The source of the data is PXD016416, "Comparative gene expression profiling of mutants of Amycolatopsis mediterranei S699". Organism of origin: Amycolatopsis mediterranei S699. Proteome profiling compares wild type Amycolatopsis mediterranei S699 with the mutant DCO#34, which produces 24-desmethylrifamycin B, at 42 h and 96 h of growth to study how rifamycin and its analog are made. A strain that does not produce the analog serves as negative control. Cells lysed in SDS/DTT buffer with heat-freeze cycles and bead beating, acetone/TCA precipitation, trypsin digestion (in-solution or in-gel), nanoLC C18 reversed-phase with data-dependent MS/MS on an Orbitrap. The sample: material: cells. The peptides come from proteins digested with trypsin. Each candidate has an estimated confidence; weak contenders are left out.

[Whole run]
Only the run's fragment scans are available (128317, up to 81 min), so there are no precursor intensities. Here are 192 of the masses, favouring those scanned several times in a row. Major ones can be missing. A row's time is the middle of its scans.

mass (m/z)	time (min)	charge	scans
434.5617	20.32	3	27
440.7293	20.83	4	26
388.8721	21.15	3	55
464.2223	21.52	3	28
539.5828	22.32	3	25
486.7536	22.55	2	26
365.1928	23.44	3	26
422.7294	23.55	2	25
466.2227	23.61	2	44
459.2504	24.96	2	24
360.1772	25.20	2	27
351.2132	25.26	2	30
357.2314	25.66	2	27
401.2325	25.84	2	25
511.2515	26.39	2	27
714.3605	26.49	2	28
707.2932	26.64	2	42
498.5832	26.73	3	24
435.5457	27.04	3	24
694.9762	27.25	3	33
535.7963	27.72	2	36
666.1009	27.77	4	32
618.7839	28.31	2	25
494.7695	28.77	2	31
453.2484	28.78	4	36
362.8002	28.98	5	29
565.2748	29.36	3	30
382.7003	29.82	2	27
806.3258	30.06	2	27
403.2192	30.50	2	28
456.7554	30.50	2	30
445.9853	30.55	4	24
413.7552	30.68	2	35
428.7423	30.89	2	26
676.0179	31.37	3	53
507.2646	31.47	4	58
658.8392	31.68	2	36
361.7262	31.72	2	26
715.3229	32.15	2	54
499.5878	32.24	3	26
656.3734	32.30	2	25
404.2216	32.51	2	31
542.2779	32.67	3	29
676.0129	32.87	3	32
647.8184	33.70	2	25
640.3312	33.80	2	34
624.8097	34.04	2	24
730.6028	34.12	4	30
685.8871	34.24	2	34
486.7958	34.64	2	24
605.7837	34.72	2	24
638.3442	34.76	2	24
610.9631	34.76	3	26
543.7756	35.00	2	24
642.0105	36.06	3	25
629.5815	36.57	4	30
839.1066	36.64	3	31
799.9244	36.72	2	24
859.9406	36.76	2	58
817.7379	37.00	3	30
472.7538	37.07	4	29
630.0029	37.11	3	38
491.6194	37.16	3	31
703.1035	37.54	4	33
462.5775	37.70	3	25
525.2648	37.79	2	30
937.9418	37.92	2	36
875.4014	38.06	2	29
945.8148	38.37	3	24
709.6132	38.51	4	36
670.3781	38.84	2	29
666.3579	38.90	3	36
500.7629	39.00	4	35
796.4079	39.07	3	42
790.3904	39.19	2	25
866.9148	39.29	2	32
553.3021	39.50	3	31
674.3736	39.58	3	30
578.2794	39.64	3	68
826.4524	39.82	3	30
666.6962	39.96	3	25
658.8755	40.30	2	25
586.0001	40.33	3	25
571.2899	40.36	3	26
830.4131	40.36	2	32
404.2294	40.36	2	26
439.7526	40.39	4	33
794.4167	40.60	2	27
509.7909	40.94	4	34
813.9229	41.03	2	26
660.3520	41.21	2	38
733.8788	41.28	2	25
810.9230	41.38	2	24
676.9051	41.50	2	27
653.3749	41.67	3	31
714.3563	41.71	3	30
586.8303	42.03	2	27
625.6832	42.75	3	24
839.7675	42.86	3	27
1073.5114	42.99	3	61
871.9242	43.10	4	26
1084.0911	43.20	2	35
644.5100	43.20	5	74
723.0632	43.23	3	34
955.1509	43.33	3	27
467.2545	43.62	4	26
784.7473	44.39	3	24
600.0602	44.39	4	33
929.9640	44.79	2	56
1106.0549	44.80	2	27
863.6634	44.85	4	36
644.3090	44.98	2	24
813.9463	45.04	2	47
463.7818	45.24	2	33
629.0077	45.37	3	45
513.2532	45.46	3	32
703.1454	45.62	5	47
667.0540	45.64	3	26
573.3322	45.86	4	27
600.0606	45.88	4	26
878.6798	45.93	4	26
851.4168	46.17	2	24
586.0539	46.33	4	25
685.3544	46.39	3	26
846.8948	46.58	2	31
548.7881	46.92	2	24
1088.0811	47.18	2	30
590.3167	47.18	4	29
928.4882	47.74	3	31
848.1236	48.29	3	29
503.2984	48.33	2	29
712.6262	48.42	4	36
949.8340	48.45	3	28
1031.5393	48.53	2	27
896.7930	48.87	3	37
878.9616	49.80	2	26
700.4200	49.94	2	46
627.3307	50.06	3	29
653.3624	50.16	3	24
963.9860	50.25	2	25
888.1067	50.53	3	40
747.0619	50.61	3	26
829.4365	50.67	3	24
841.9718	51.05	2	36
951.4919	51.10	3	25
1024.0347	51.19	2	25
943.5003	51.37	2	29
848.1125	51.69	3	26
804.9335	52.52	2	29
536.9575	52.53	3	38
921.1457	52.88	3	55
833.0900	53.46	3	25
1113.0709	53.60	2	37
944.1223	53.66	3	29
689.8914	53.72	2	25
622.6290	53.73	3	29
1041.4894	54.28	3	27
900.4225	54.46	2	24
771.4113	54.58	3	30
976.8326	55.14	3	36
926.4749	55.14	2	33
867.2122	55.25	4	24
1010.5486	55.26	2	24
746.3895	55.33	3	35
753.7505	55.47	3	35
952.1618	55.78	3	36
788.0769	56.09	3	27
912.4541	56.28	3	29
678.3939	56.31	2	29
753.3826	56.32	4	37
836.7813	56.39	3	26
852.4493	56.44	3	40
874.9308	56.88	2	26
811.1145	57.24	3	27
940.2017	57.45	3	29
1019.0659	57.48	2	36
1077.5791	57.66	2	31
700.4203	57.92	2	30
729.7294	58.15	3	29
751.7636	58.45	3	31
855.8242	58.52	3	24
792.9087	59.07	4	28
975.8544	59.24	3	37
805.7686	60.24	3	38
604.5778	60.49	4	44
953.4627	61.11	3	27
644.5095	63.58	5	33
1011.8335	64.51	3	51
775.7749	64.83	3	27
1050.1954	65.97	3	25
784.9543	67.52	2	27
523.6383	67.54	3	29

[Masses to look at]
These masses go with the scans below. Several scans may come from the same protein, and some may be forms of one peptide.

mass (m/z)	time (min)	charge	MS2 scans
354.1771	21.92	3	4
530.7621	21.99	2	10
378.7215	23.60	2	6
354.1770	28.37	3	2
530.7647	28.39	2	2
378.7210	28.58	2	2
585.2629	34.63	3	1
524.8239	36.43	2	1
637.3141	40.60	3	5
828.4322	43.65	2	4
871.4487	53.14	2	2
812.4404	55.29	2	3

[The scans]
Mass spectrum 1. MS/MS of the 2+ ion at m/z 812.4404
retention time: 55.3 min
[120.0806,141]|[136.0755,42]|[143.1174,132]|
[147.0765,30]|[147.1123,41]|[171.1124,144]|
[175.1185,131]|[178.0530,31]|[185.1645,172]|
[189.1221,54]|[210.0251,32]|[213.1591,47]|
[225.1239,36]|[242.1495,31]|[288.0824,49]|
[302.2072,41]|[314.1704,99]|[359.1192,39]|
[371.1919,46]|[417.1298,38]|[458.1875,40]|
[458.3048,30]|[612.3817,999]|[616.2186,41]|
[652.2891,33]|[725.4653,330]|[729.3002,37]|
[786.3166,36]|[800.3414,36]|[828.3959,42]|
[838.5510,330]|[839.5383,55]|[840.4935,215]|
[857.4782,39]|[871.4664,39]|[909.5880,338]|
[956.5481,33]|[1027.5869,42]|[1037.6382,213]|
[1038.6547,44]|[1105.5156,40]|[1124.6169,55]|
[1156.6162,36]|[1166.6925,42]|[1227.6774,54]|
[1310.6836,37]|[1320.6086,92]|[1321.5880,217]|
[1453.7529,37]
Leading candidate: VADGDEQALIPNLIR (99%)
Explained peaks: 143.12 -> a2+; 171.11 -> b2+; 175.12 -> y1+; 288.08 -> internal DGD; 359.12 -> internal ADGD; 458.19 -> b5+; 612.38 -> y5+; 725.47 -> y6+; 786.32 -> b8+; 838.55 -> y7+; 909.59 -> y8+; 1037.64 -> y9+; 1166.69 -> y10+; 1453.75 -> y13+

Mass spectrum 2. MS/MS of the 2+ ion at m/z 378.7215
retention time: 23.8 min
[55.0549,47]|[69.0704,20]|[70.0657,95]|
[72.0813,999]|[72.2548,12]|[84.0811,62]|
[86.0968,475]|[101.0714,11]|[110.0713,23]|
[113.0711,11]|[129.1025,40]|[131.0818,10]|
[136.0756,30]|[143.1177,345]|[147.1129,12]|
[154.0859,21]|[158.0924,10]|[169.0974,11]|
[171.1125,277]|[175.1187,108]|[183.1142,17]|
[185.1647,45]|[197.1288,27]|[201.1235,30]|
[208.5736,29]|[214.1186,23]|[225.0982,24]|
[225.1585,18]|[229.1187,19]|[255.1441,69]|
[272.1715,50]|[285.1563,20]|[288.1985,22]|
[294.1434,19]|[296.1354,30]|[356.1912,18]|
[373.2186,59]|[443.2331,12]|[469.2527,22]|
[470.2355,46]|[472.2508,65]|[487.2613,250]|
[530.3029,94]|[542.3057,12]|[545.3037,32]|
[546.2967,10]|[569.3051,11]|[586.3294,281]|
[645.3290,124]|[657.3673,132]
Leading candidate: VAVNTPR (99%)
Explained peaks: 70.07 -> immonium P; 72.08 -> immonium V; 143.12 -> a2+; 158.09 -> y1-NH3+; 171.11 -> b2+; 175.12 -> y1+; 214.12 -> internal VN; 255.14 -> y2-NH3+; 272.17 -> y2+; 285.16 -> y5-NH3++; 356.19 -> y3-NH3+; 373.22 -> y3+; 469.25 -> y4-H2O+; 470.24 -> y4-NH3+; 487.26 -> y4+; 569.31 -> y5-NH3+; 586.33 -> y5+; 657.37 -> y6+

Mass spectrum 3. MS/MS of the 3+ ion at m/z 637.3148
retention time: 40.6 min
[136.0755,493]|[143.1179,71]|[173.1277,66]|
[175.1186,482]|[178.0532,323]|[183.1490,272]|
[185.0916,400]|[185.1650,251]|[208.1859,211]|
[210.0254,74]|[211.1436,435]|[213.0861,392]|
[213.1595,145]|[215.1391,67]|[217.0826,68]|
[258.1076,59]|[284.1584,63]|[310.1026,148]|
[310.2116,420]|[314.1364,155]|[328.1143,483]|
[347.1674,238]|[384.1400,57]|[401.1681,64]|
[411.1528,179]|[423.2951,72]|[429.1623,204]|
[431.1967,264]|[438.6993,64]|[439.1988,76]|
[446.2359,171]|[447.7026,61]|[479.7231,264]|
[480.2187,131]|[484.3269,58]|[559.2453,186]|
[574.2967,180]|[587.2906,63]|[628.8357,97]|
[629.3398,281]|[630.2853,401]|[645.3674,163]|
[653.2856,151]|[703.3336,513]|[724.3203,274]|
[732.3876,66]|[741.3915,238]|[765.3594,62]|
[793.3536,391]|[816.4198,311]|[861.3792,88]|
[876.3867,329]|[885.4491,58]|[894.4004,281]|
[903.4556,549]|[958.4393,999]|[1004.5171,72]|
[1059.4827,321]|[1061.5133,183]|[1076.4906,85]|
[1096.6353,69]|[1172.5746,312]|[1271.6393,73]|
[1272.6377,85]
Leading candidate: DPDTPLVLTPHAGEYER (99%)
Explained peaks: 136.08 -> immonium Y; 175.12 -> y1+; 183.15 -> internal PL-CO; 185.09 -> a2+; 185.17 -> internal LV-CO; 211.14 -> internal PL; 213.09 -> b2+; 213.16 -> internal LV; 215.14 -> internal LT; 217.08 -> internal DT; 258.11 -> internal AGE; 310.10 -> b3-H2O+; 310.21 -> internal PLV; 314.14 -> internal PDT; 328.11 -> b3+; 401.17 -> a4+; 411.15 -> b4-H2O+; 423.30 -> internal PLVL; 429.16 -> b4+; 431.20 -> y7++; 479.72 -> y8++; 629.34 -> b12++; 653.29 -> y5+; 724.32 -> y6+; 732.39 -> y13-H2O++; 741.39 -> y13++; 861.38 -> y7+; 958.44 -> y8+; 1059.48 -> y9+; 1172.57 -> y10+; 1271.64 -> y11+; 1272.64 -> y11+ isotope
Probably mixed in: RTDADAYTLSLEQVGDR/3 at m/z 637.31, with 347.17 -> y3+; 446.24 -> y4+; 559.25 -> b5+; 574.30 -> y5+; 630.29 -> b6+; 703.33 -> y6+; 793.35 -> b7+; 816.42 -> y7+; 894.40 -> b8+; 903.46 -> y8+

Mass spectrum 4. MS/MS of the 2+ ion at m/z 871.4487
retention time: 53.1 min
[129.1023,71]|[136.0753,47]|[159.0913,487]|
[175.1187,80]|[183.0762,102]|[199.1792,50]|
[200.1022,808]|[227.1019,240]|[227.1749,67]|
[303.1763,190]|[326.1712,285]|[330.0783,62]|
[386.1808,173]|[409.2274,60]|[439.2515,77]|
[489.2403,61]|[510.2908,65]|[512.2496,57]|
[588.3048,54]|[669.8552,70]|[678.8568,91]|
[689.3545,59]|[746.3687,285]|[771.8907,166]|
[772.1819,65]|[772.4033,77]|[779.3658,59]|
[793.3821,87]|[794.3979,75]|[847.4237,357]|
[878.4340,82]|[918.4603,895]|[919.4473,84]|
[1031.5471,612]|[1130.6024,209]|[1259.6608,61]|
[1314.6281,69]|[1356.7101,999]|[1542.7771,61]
Leading candidate: AQWPEVIATGTVADAGR (99%)
Explained peaks: 159.09 -> immonium W; 175.12 -> y1+; 183.08 -> b2-NH3+; 200.10 -> b2+; 227.10 -> internal PE; 303.18 -> y3+; 326.17 -> internal PEV; 386.18 -> b3+; 439.25 -> internal PEVI; 489.24 -> y5+; 510.29 -> internal PEVIA; 512.25 -> internal WPEV; 588.30 -> y6+; 669.86 -> y14-H2O++; 678.86 -> y14++; 689.35 -> y7+; 746.37 -> y8+; 771.89 -> y15++; 847.42 -> y9+; 878.43 -> b8-NH3+; 918.46 -> y10+; 1031.55 -> y11+; 1130.60 -> y12+; 1259.66 -> y13+; 1356.71 -> y14+; 1542.78 -> y15+

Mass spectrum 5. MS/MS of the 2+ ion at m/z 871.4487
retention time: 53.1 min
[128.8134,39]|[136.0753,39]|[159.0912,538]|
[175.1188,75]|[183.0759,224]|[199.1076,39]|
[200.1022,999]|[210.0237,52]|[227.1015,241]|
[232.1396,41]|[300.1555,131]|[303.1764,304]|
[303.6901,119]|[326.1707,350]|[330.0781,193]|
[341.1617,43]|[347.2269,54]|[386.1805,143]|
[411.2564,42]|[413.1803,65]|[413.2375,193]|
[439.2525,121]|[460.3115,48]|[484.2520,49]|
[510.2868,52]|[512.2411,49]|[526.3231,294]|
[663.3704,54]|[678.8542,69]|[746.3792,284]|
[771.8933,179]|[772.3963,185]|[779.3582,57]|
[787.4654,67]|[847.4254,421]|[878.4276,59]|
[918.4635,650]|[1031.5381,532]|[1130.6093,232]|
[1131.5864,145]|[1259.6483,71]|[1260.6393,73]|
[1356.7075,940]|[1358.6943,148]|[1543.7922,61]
Same precursor as scan 4 and at about the same time. The peaks in common include that scan's y9+, y10+, y11+, y12+, y13+, y14+, y14++ and y15++.
Leading candidate: AQWPEVIATGTVADAGR (99%)
Explained peaks: 159.09 -> immonium W; 175.12 -> y1+; 183.08 -> b2-NH3+; 199.11 -> internal PE-CO; 200.10 -> b2+; 227.10 -> internal PE; 232.14 -> y2+; 303.18 -> y3+; 326.17 -> internal PEV; 386.18 -> b3+; 413.18 -> internal WPE; 413.24 -> internal EVIA; 439.25 -> internal PEVI; 510.29 -> internal PEVIA; 678.85 -> y14++; 746.38 -> y8+; 771.89 -> y15++; 772.40 -> y15++ isotope; 847.43 -> y9+; 878.43 -> b8-NH3+; 918.46 -> y10+; 1031.54 -> y11+; 1130.61 -> y12+; 1259.65 -> y13+; 1356.71 -> y14+

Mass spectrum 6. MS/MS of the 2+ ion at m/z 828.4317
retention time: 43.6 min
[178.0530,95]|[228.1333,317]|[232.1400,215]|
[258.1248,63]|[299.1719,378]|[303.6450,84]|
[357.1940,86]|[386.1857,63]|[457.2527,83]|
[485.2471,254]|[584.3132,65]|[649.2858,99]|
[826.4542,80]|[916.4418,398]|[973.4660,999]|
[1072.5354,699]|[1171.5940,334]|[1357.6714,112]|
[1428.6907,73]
Leading candidate: VQAWVVGPGIGTGSDGR (99%)
Explained peaks: 228.13 -> b2+; 232.14 -> y2+; 299.17 -> b3+; 457.25 -> a4+; 485.25 -> b4+; 584.31 -> b5+; 649.29 -> y7+; 916.44 -> y10+; 973.47 -> y11+; 1072.54 -> y12+; 1171.59 -> y13+; 1357.67 -> y14+; 1428.69 -> y15+

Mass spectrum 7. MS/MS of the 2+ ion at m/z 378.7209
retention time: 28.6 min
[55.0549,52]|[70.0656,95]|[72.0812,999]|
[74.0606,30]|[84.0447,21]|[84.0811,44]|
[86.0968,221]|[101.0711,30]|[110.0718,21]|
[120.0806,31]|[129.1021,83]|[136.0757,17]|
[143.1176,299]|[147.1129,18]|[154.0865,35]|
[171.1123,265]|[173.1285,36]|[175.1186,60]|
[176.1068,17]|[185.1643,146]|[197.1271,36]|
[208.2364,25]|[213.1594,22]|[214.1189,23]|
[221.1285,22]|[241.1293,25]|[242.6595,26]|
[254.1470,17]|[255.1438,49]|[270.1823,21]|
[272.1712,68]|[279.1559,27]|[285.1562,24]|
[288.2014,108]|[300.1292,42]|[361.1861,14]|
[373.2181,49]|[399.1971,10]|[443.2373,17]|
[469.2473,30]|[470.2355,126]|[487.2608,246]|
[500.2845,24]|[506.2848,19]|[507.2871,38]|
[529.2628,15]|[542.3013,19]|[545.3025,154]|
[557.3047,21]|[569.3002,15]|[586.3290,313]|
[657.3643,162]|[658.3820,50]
Same precursor as scan 2, but 5 min later. The peaks in common include scan 2's b2+, y1+, y2+, y3+, y4+, y5+ and y6+.
Leading candidate: VAVNTPR (99%)
Explained peaks: 70.07 -> immonium P; 72.08 -> immonium V; 74.06 -> immonium T; 143.12 -> a2+; 171.11 -> b2+; 175.12 -> y1+; 214.12 -> internal VN; 255.14 -> y2-NH3+; 270.18 -> b3+; 272.17 -> y2+; 285.16 -> y5-NH3++; 373.22 -> y3+; 469.25 -> y4-H2O+; 470.24 -> y4-NH3+; 487.26 -> y4+; 569.30 -> y5-NH3+; 586.33 -> y5+; 657.36 -> y6+

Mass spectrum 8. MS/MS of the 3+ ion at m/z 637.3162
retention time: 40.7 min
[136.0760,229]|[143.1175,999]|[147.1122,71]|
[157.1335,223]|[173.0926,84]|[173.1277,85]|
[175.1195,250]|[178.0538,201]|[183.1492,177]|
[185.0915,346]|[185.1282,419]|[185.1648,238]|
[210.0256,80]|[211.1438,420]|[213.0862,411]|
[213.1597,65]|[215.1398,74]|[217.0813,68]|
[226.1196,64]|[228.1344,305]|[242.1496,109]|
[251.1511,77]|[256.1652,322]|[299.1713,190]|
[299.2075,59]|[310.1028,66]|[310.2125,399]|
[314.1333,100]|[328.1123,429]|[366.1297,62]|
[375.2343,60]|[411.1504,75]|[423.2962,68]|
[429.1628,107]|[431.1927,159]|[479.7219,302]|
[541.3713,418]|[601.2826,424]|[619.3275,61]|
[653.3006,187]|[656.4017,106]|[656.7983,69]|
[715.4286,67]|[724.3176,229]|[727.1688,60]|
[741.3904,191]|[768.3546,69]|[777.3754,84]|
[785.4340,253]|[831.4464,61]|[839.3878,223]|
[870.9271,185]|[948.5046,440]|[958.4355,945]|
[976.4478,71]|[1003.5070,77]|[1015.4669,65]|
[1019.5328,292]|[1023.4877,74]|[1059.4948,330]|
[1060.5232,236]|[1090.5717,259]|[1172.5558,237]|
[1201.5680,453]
The same precursor as scan 3 and at about the same time. Recurring here: scan 3's y5+, y6+, y7++, y8+, y8++, y9+, y10+ and y13++.
Leading candidate: DPDTPLVLTPHAGEYER (99%)
Explained peaks: 136.08 -> immonium Y; 175.12 -> y1+; 185.09 -> a2+; 213.09 -> b2+; 310.10 -> b3-H2O+; 310.21 -> internal PLV; 314.13 -> internal PDT; 328.11 -> b3+; 411.15 -> b4-H2O+; 423.30 -> internal PLVL; 429.16 -> b4+; 431.19 -> y7++; 479.72 -> y8++; 653.30 -> y5+; 724.32 -> y6+; 741.39 -> y13++; 958.44 -> y8+; 1059.49 -> y9+; 1172.56 -> y10+

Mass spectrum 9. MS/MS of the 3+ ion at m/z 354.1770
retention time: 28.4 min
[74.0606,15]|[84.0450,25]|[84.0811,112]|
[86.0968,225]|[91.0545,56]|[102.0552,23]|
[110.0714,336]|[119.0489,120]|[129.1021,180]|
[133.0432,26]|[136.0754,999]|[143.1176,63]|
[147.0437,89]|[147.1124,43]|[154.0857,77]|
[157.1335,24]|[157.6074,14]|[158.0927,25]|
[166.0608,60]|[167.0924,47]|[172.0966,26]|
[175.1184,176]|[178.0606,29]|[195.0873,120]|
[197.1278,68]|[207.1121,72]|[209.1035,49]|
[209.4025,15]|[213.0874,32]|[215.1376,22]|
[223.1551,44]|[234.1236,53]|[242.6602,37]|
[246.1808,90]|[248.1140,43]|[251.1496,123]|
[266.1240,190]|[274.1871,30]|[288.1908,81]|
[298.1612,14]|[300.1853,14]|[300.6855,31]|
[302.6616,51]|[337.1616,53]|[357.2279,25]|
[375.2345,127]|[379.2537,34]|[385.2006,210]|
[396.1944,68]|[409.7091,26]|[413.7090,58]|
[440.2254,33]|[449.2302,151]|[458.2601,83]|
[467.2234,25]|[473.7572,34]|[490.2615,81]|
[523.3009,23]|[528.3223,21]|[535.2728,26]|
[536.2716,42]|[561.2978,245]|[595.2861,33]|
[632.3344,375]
Leading candidate: YAGHAADTVR (99%)
Explained peaks: 74.06 -> immonium T; 110.07 -> immonium H; 136.08 -> immonium Y; 158.09 -> y1-NH3+; 167.09 -> internal GH-CO; 175.12 -> y1+; 195.09 -> internal GH; 207.11 -> a2+; 209.10 -> internal HA; 266.12 -> internal AGH; 274.19 -> y2+; 337.16 -> internal AGHA; 357.23 -> y3-H2O+; 375.23 -> y3+; 385.20 -> y7++; 413.71 -> y8++; 440.23 -> y9-H2O++; 449.23 -> y9++; 490.26 -> y4+; 561.30 -> y5+; 632.33 -> y6+

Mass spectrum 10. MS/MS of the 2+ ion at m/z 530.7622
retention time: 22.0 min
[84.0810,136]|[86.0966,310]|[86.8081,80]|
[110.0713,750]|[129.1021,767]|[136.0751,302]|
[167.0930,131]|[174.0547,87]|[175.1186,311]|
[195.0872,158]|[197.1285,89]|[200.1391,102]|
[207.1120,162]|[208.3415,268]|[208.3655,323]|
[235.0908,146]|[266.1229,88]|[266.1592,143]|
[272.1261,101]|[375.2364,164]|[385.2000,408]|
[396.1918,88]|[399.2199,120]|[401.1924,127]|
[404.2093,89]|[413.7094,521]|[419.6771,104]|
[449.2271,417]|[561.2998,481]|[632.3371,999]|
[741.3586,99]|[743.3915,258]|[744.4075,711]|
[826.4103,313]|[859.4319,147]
Same neutral mass as scan 9, at another charge, but 6 min earlier. Shared peaks include that scan's y1+, y3+, y5+, y6+, y7++, y8++ and y9++.
Leading candidate: YAGHAADTVR (99%)
Explained peaks: 110.07 -> immonium H; 136.08 -> immonium Y; 167.09 -> internal GH-CO; 175.12 -> y1+; 195.09 -> internal GH; 207.11 -> a2+; 266.12 -> internal AGH; 375.24 -> y3+; 385.20 -> y7++; 413.71 -> y8++; 449.23 -> y9++; 561.30 -> y5+; 632.34 -> y6+; 826.41 -> y8+

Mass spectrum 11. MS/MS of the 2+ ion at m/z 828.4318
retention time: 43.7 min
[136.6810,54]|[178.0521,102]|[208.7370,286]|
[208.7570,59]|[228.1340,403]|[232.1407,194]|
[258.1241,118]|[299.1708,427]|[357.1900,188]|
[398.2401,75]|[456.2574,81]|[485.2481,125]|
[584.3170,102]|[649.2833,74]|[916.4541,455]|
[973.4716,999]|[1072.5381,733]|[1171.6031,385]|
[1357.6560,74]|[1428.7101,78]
The same precursor as scan 6 and at about the same time. Recurring here: scan 6's b5+, y2+, y7+, y10+, y11+, y12+, y13+ and y15+.
Leading candidate: VQAWVVGPGIGTGSDGR (99%)
Explained peaks: 228.13 -> b2+; 232.14 -> y2+; 258.12 -> internal AW; 299.17 -> b3+; 357.19 -> internal AWV; 456.26 -> internal AWVV; 485.25 -> b4+; 584.32 -> b5+; 649.28 -> y7+; 916.45 -> y10+; 973.47 -> y11+; 1072.54 -> y12+; 1171.60 -> y13+; 1428.71 -> y15+

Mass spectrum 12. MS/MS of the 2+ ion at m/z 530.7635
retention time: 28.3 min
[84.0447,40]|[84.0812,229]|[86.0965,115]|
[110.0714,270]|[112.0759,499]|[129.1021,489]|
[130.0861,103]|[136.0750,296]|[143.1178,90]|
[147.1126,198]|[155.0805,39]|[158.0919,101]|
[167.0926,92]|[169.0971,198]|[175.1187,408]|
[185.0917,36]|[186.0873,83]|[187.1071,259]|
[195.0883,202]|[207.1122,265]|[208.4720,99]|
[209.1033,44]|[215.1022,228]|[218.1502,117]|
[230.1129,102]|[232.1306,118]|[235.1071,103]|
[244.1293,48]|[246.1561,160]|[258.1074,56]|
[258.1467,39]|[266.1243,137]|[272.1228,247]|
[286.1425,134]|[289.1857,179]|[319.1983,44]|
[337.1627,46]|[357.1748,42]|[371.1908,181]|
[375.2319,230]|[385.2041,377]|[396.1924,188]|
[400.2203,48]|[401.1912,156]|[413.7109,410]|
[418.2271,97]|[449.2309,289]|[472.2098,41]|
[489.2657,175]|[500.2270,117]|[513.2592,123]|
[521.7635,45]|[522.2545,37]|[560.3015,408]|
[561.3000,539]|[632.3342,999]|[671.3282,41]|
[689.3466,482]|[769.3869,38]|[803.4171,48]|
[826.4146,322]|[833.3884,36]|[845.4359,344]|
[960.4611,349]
The same precursor as scan 10, but 6 min later. Shared peaks include scan 10's y1+, y3+, y5+, y6+, y7++, y8+, y8++ and y9++.
Leading candidate: YAGHAADTVR (99%)
Explained peaks: 110.07 -> immonium H; 136.08 -> immonium Y; 158.09 -> y1-NH3+; 167.09 -> internal GH-CO; 175.12 -> y1+; 195.09 -> internal GH; 207.11 -> a2+; 209.10 -> internal HA; 235.11 -> b2+; 258.11 -> internal AAD; 266.12 -> internal AGH; 337.16 -> internal AGHA; 375.23 -> y3+; 385.20 -> y7++; 413.71 -> y8++; 449.23 -> y9++; 500.23 -> b5+; 521.76 -> precursor-H2O++; 522.25 -> precursor-NH3++; 561.30 -> y5+; 632.33 -> y6+; 769.39 -> y7+; 826.41 -> y8+

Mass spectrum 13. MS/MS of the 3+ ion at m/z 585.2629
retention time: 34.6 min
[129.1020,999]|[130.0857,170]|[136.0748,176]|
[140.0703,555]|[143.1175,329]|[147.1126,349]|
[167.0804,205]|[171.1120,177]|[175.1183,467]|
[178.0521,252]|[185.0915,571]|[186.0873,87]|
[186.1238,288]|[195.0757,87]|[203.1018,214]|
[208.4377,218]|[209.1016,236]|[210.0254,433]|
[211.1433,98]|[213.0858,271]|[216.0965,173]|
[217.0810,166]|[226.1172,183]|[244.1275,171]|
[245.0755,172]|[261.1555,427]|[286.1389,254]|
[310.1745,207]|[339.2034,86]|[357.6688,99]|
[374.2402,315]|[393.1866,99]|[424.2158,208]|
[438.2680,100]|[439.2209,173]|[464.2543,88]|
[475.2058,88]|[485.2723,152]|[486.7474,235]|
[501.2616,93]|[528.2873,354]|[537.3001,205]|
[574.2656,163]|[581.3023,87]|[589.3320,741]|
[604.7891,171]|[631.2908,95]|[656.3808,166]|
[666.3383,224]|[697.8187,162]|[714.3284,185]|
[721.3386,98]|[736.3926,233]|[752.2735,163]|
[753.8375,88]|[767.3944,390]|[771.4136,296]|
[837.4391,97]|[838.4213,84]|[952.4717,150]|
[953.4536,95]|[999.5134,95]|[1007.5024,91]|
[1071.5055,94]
Leading candidate: ETEDAHSM(+15.99)TFSQLNK (99%)
Explained peaks: 129.10 -> y1-H2O+; 130.09 -> y1-NH3+; 147.11 -> y1+; 203.10 -> a2+; 213.09 -> b2-H2O+; 244.13 -> y2-NH3+; 261.16 -> y2+; 374.24 -> y3+; 485.27 -> y4-NH3+; 589.33 -> y5+; 604.79 -> y10++; 631.29 -> y11-H2O++; 697.82 -> y12++; 736.39 -> y6+; 752.27 -> b7-H2O+; 753.84 -> y13-NH3++; 837.44 -> y7+; 1071.51 -> y9+
Probably mixed in: AHHEVGTAGQTEINYK/3 at m/z 585.62, with 209.10 -> b2+; 310.17 -> y2+; 424.22 -> y3+; 475.21 -> b4+; 537.30 -> y4+; 767.39 -> y6+; 952.47 -> y8+

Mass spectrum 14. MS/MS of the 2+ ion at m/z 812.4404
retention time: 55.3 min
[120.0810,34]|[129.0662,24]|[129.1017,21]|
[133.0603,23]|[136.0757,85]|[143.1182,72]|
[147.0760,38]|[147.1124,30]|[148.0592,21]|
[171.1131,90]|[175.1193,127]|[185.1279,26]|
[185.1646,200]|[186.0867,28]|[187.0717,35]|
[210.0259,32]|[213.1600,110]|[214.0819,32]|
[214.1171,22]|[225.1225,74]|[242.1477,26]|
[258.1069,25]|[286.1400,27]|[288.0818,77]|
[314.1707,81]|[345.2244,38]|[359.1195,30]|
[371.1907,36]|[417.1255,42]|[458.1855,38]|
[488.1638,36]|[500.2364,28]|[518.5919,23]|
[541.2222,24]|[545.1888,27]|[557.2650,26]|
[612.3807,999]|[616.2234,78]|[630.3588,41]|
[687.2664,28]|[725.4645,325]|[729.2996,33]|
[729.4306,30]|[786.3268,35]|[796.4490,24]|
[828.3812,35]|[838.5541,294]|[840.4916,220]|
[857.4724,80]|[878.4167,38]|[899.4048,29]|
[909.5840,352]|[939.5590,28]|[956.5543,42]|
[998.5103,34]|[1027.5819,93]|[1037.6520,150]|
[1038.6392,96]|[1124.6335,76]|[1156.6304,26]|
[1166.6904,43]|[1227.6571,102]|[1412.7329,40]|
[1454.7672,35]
The same precursor as scan 1 and at about the same time. Recurring here: scan 1's b8+, y1+, y5+, y6+, y7+, y8+, y9+ and y10+.
Leading candidate: VADGDEQALIPNLIR (99%)
Explained peaks: 143.12 -> a2+; 171.11 -> b2+; 175.12 -> y1+; 185.13 -> internal AL; 187.07 -> internal AD; 258.11 -> internal EQ; 286.14 -> b3+; 288.08 -> internal DGD; 359.12 -> internal ADGD; 417.13 -> internal DGDE; 458.19 -> b5+; 612.38 -> y5+; 725.46 -> y6+; 786.33 -> b8+; 838.55 -> y7+; 899.40 -> b9+; 909.58 -> y8+; 1037.65 -> y9+; 1166.69 -> y10+

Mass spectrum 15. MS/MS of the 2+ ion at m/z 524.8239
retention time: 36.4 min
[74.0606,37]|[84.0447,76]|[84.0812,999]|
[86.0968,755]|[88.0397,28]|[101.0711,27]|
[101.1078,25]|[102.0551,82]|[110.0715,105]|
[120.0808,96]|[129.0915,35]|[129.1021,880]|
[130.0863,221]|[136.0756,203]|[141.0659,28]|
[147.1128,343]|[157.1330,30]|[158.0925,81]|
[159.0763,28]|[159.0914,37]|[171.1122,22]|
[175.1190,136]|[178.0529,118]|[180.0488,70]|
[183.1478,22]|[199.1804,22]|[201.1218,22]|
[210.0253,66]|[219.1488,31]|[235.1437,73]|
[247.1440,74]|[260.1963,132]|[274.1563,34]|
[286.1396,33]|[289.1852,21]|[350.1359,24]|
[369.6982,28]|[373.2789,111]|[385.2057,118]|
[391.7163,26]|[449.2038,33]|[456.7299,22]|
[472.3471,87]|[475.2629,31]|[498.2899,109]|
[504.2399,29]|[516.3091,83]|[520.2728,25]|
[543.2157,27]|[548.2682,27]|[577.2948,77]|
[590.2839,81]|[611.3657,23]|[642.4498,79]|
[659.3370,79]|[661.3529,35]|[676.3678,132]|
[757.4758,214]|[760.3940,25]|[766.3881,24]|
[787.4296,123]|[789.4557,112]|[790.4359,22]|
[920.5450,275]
Leading candidate: KYDAVVLLK (99%)
Explained peaks: 84.08 -> immonium K-NH3; 86.10 -> immonium L/I; 88.04 -> immonium D; 101.11 -> a1+; 129.10 -> y1-H2O+; 130.09 -> y1-NH3+; 136.08 -> immonium Y; 147.11 -> y1+; 171.11 -> internal AV; 260.20 -> y2+; 274.16 -> b2-H2O+; 286.14 -> internal DAV; 350.14 -> internal YDA; 373.28 -> y3+; 385.21 -> internal DAVV; 449.20 -> internal YDAV; 472.35 -> y4+; 516.31 -> precursor-NH3++; 577.29 -> b5+; 642.45 -> y6+; 659.34 -> b6-NH3+; 676.37 -> b6+; 757.48 -> y7+; 789.46 -> b7+; 920.55 -> y8+

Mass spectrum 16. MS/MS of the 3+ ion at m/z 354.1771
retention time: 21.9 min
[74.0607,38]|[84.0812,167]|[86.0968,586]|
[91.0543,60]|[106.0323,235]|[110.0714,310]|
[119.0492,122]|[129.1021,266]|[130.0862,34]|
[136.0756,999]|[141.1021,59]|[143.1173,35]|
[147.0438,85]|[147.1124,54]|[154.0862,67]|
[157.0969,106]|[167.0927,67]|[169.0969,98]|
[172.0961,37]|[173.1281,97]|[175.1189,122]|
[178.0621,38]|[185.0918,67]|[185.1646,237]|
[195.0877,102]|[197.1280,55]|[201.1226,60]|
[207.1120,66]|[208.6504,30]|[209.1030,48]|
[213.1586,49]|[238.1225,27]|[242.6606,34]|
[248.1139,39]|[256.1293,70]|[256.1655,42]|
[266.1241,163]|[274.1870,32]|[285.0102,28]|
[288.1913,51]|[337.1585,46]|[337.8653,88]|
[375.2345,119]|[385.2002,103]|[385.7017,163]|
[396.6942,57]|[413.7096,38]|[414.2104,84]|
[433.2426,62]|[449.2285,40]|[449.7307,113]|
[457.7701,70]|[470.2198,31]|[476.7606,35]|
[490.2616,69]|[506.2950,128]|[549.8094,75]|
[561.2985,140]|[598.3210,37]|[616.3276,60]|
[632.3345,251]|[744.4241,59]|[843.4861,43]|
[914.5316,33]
Same precursor as scan 9, but 6 min earlier. Shared peaks include that scan's y2+, y3+, y4+, y5+, y6+, y7++, y8++ and y9++.
Leading candidate: YAGHAADTVR (99%)
Explained peaks: 74.06 -> immonium T; 110.07 -> immonium H; 136.08 -> immonium Y; 175.12 -> y1+; 207.11 -> a2+; 266.12 -> internal AGH; 274.19 -> y2+; 337.16 -> internal AGHA; 375.23 -> y3+; 385.20 -> y7++; 413.71 -> y8++; 449.23 -> y9++; 490.26 -> y4+; 561.30 -> y5+; 632.33 -> y6+

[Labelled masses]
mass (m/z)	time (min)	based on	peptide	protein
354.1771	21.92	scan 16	YAGHAADTVR	nnrD
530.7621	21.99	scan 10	YAGHAADTVR	nnrD
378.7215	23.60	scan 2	VAVNTPR	nnrD
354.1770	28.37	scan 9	YAGHAADTVR	nnrD
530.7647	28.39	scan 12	YAGHAADTVR	nnrD
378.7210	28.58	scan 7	VAVNTPR	nnrD
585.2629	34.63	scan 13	ETEDAHSM(+15.99)TFSQLNK	Uncharacterized protein (A0A9R0P6M4)
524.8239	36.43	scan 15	KYDAVVLLK	nnrD
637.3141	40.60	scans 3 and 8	DPDTPLVLTPHAGEYER	nnrD
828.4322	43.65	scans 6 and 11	VQAWVVGPGIGTGSDGR	nnrD
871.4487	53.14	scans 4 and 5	AQWPEVIATGTVADAGR	nnrD
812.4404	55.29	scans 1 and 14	VADGDEQALIPNLIR	Uncharacterized protein (A0A9R0P6M4)

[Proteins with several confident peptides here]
- Scans 1, 13 and 14: 2 peptides of Uncharacterized protein (RAM_43650, A0A9R0P6M4). These scans cover residues 111-125 and 146-160 of its 165 residues.
- Scans 2, 3, 4, 5, 6, 7, 8, 9, 10, 11, 12, 15 and 16: 6 peptides of Bifunctional NAD(P)H-hydrate repair enzyme (nnrD, A0A9R0NRE0). These scans cover residues 267-310, 344-360, 380-388 and 401-407 of its 479 residues.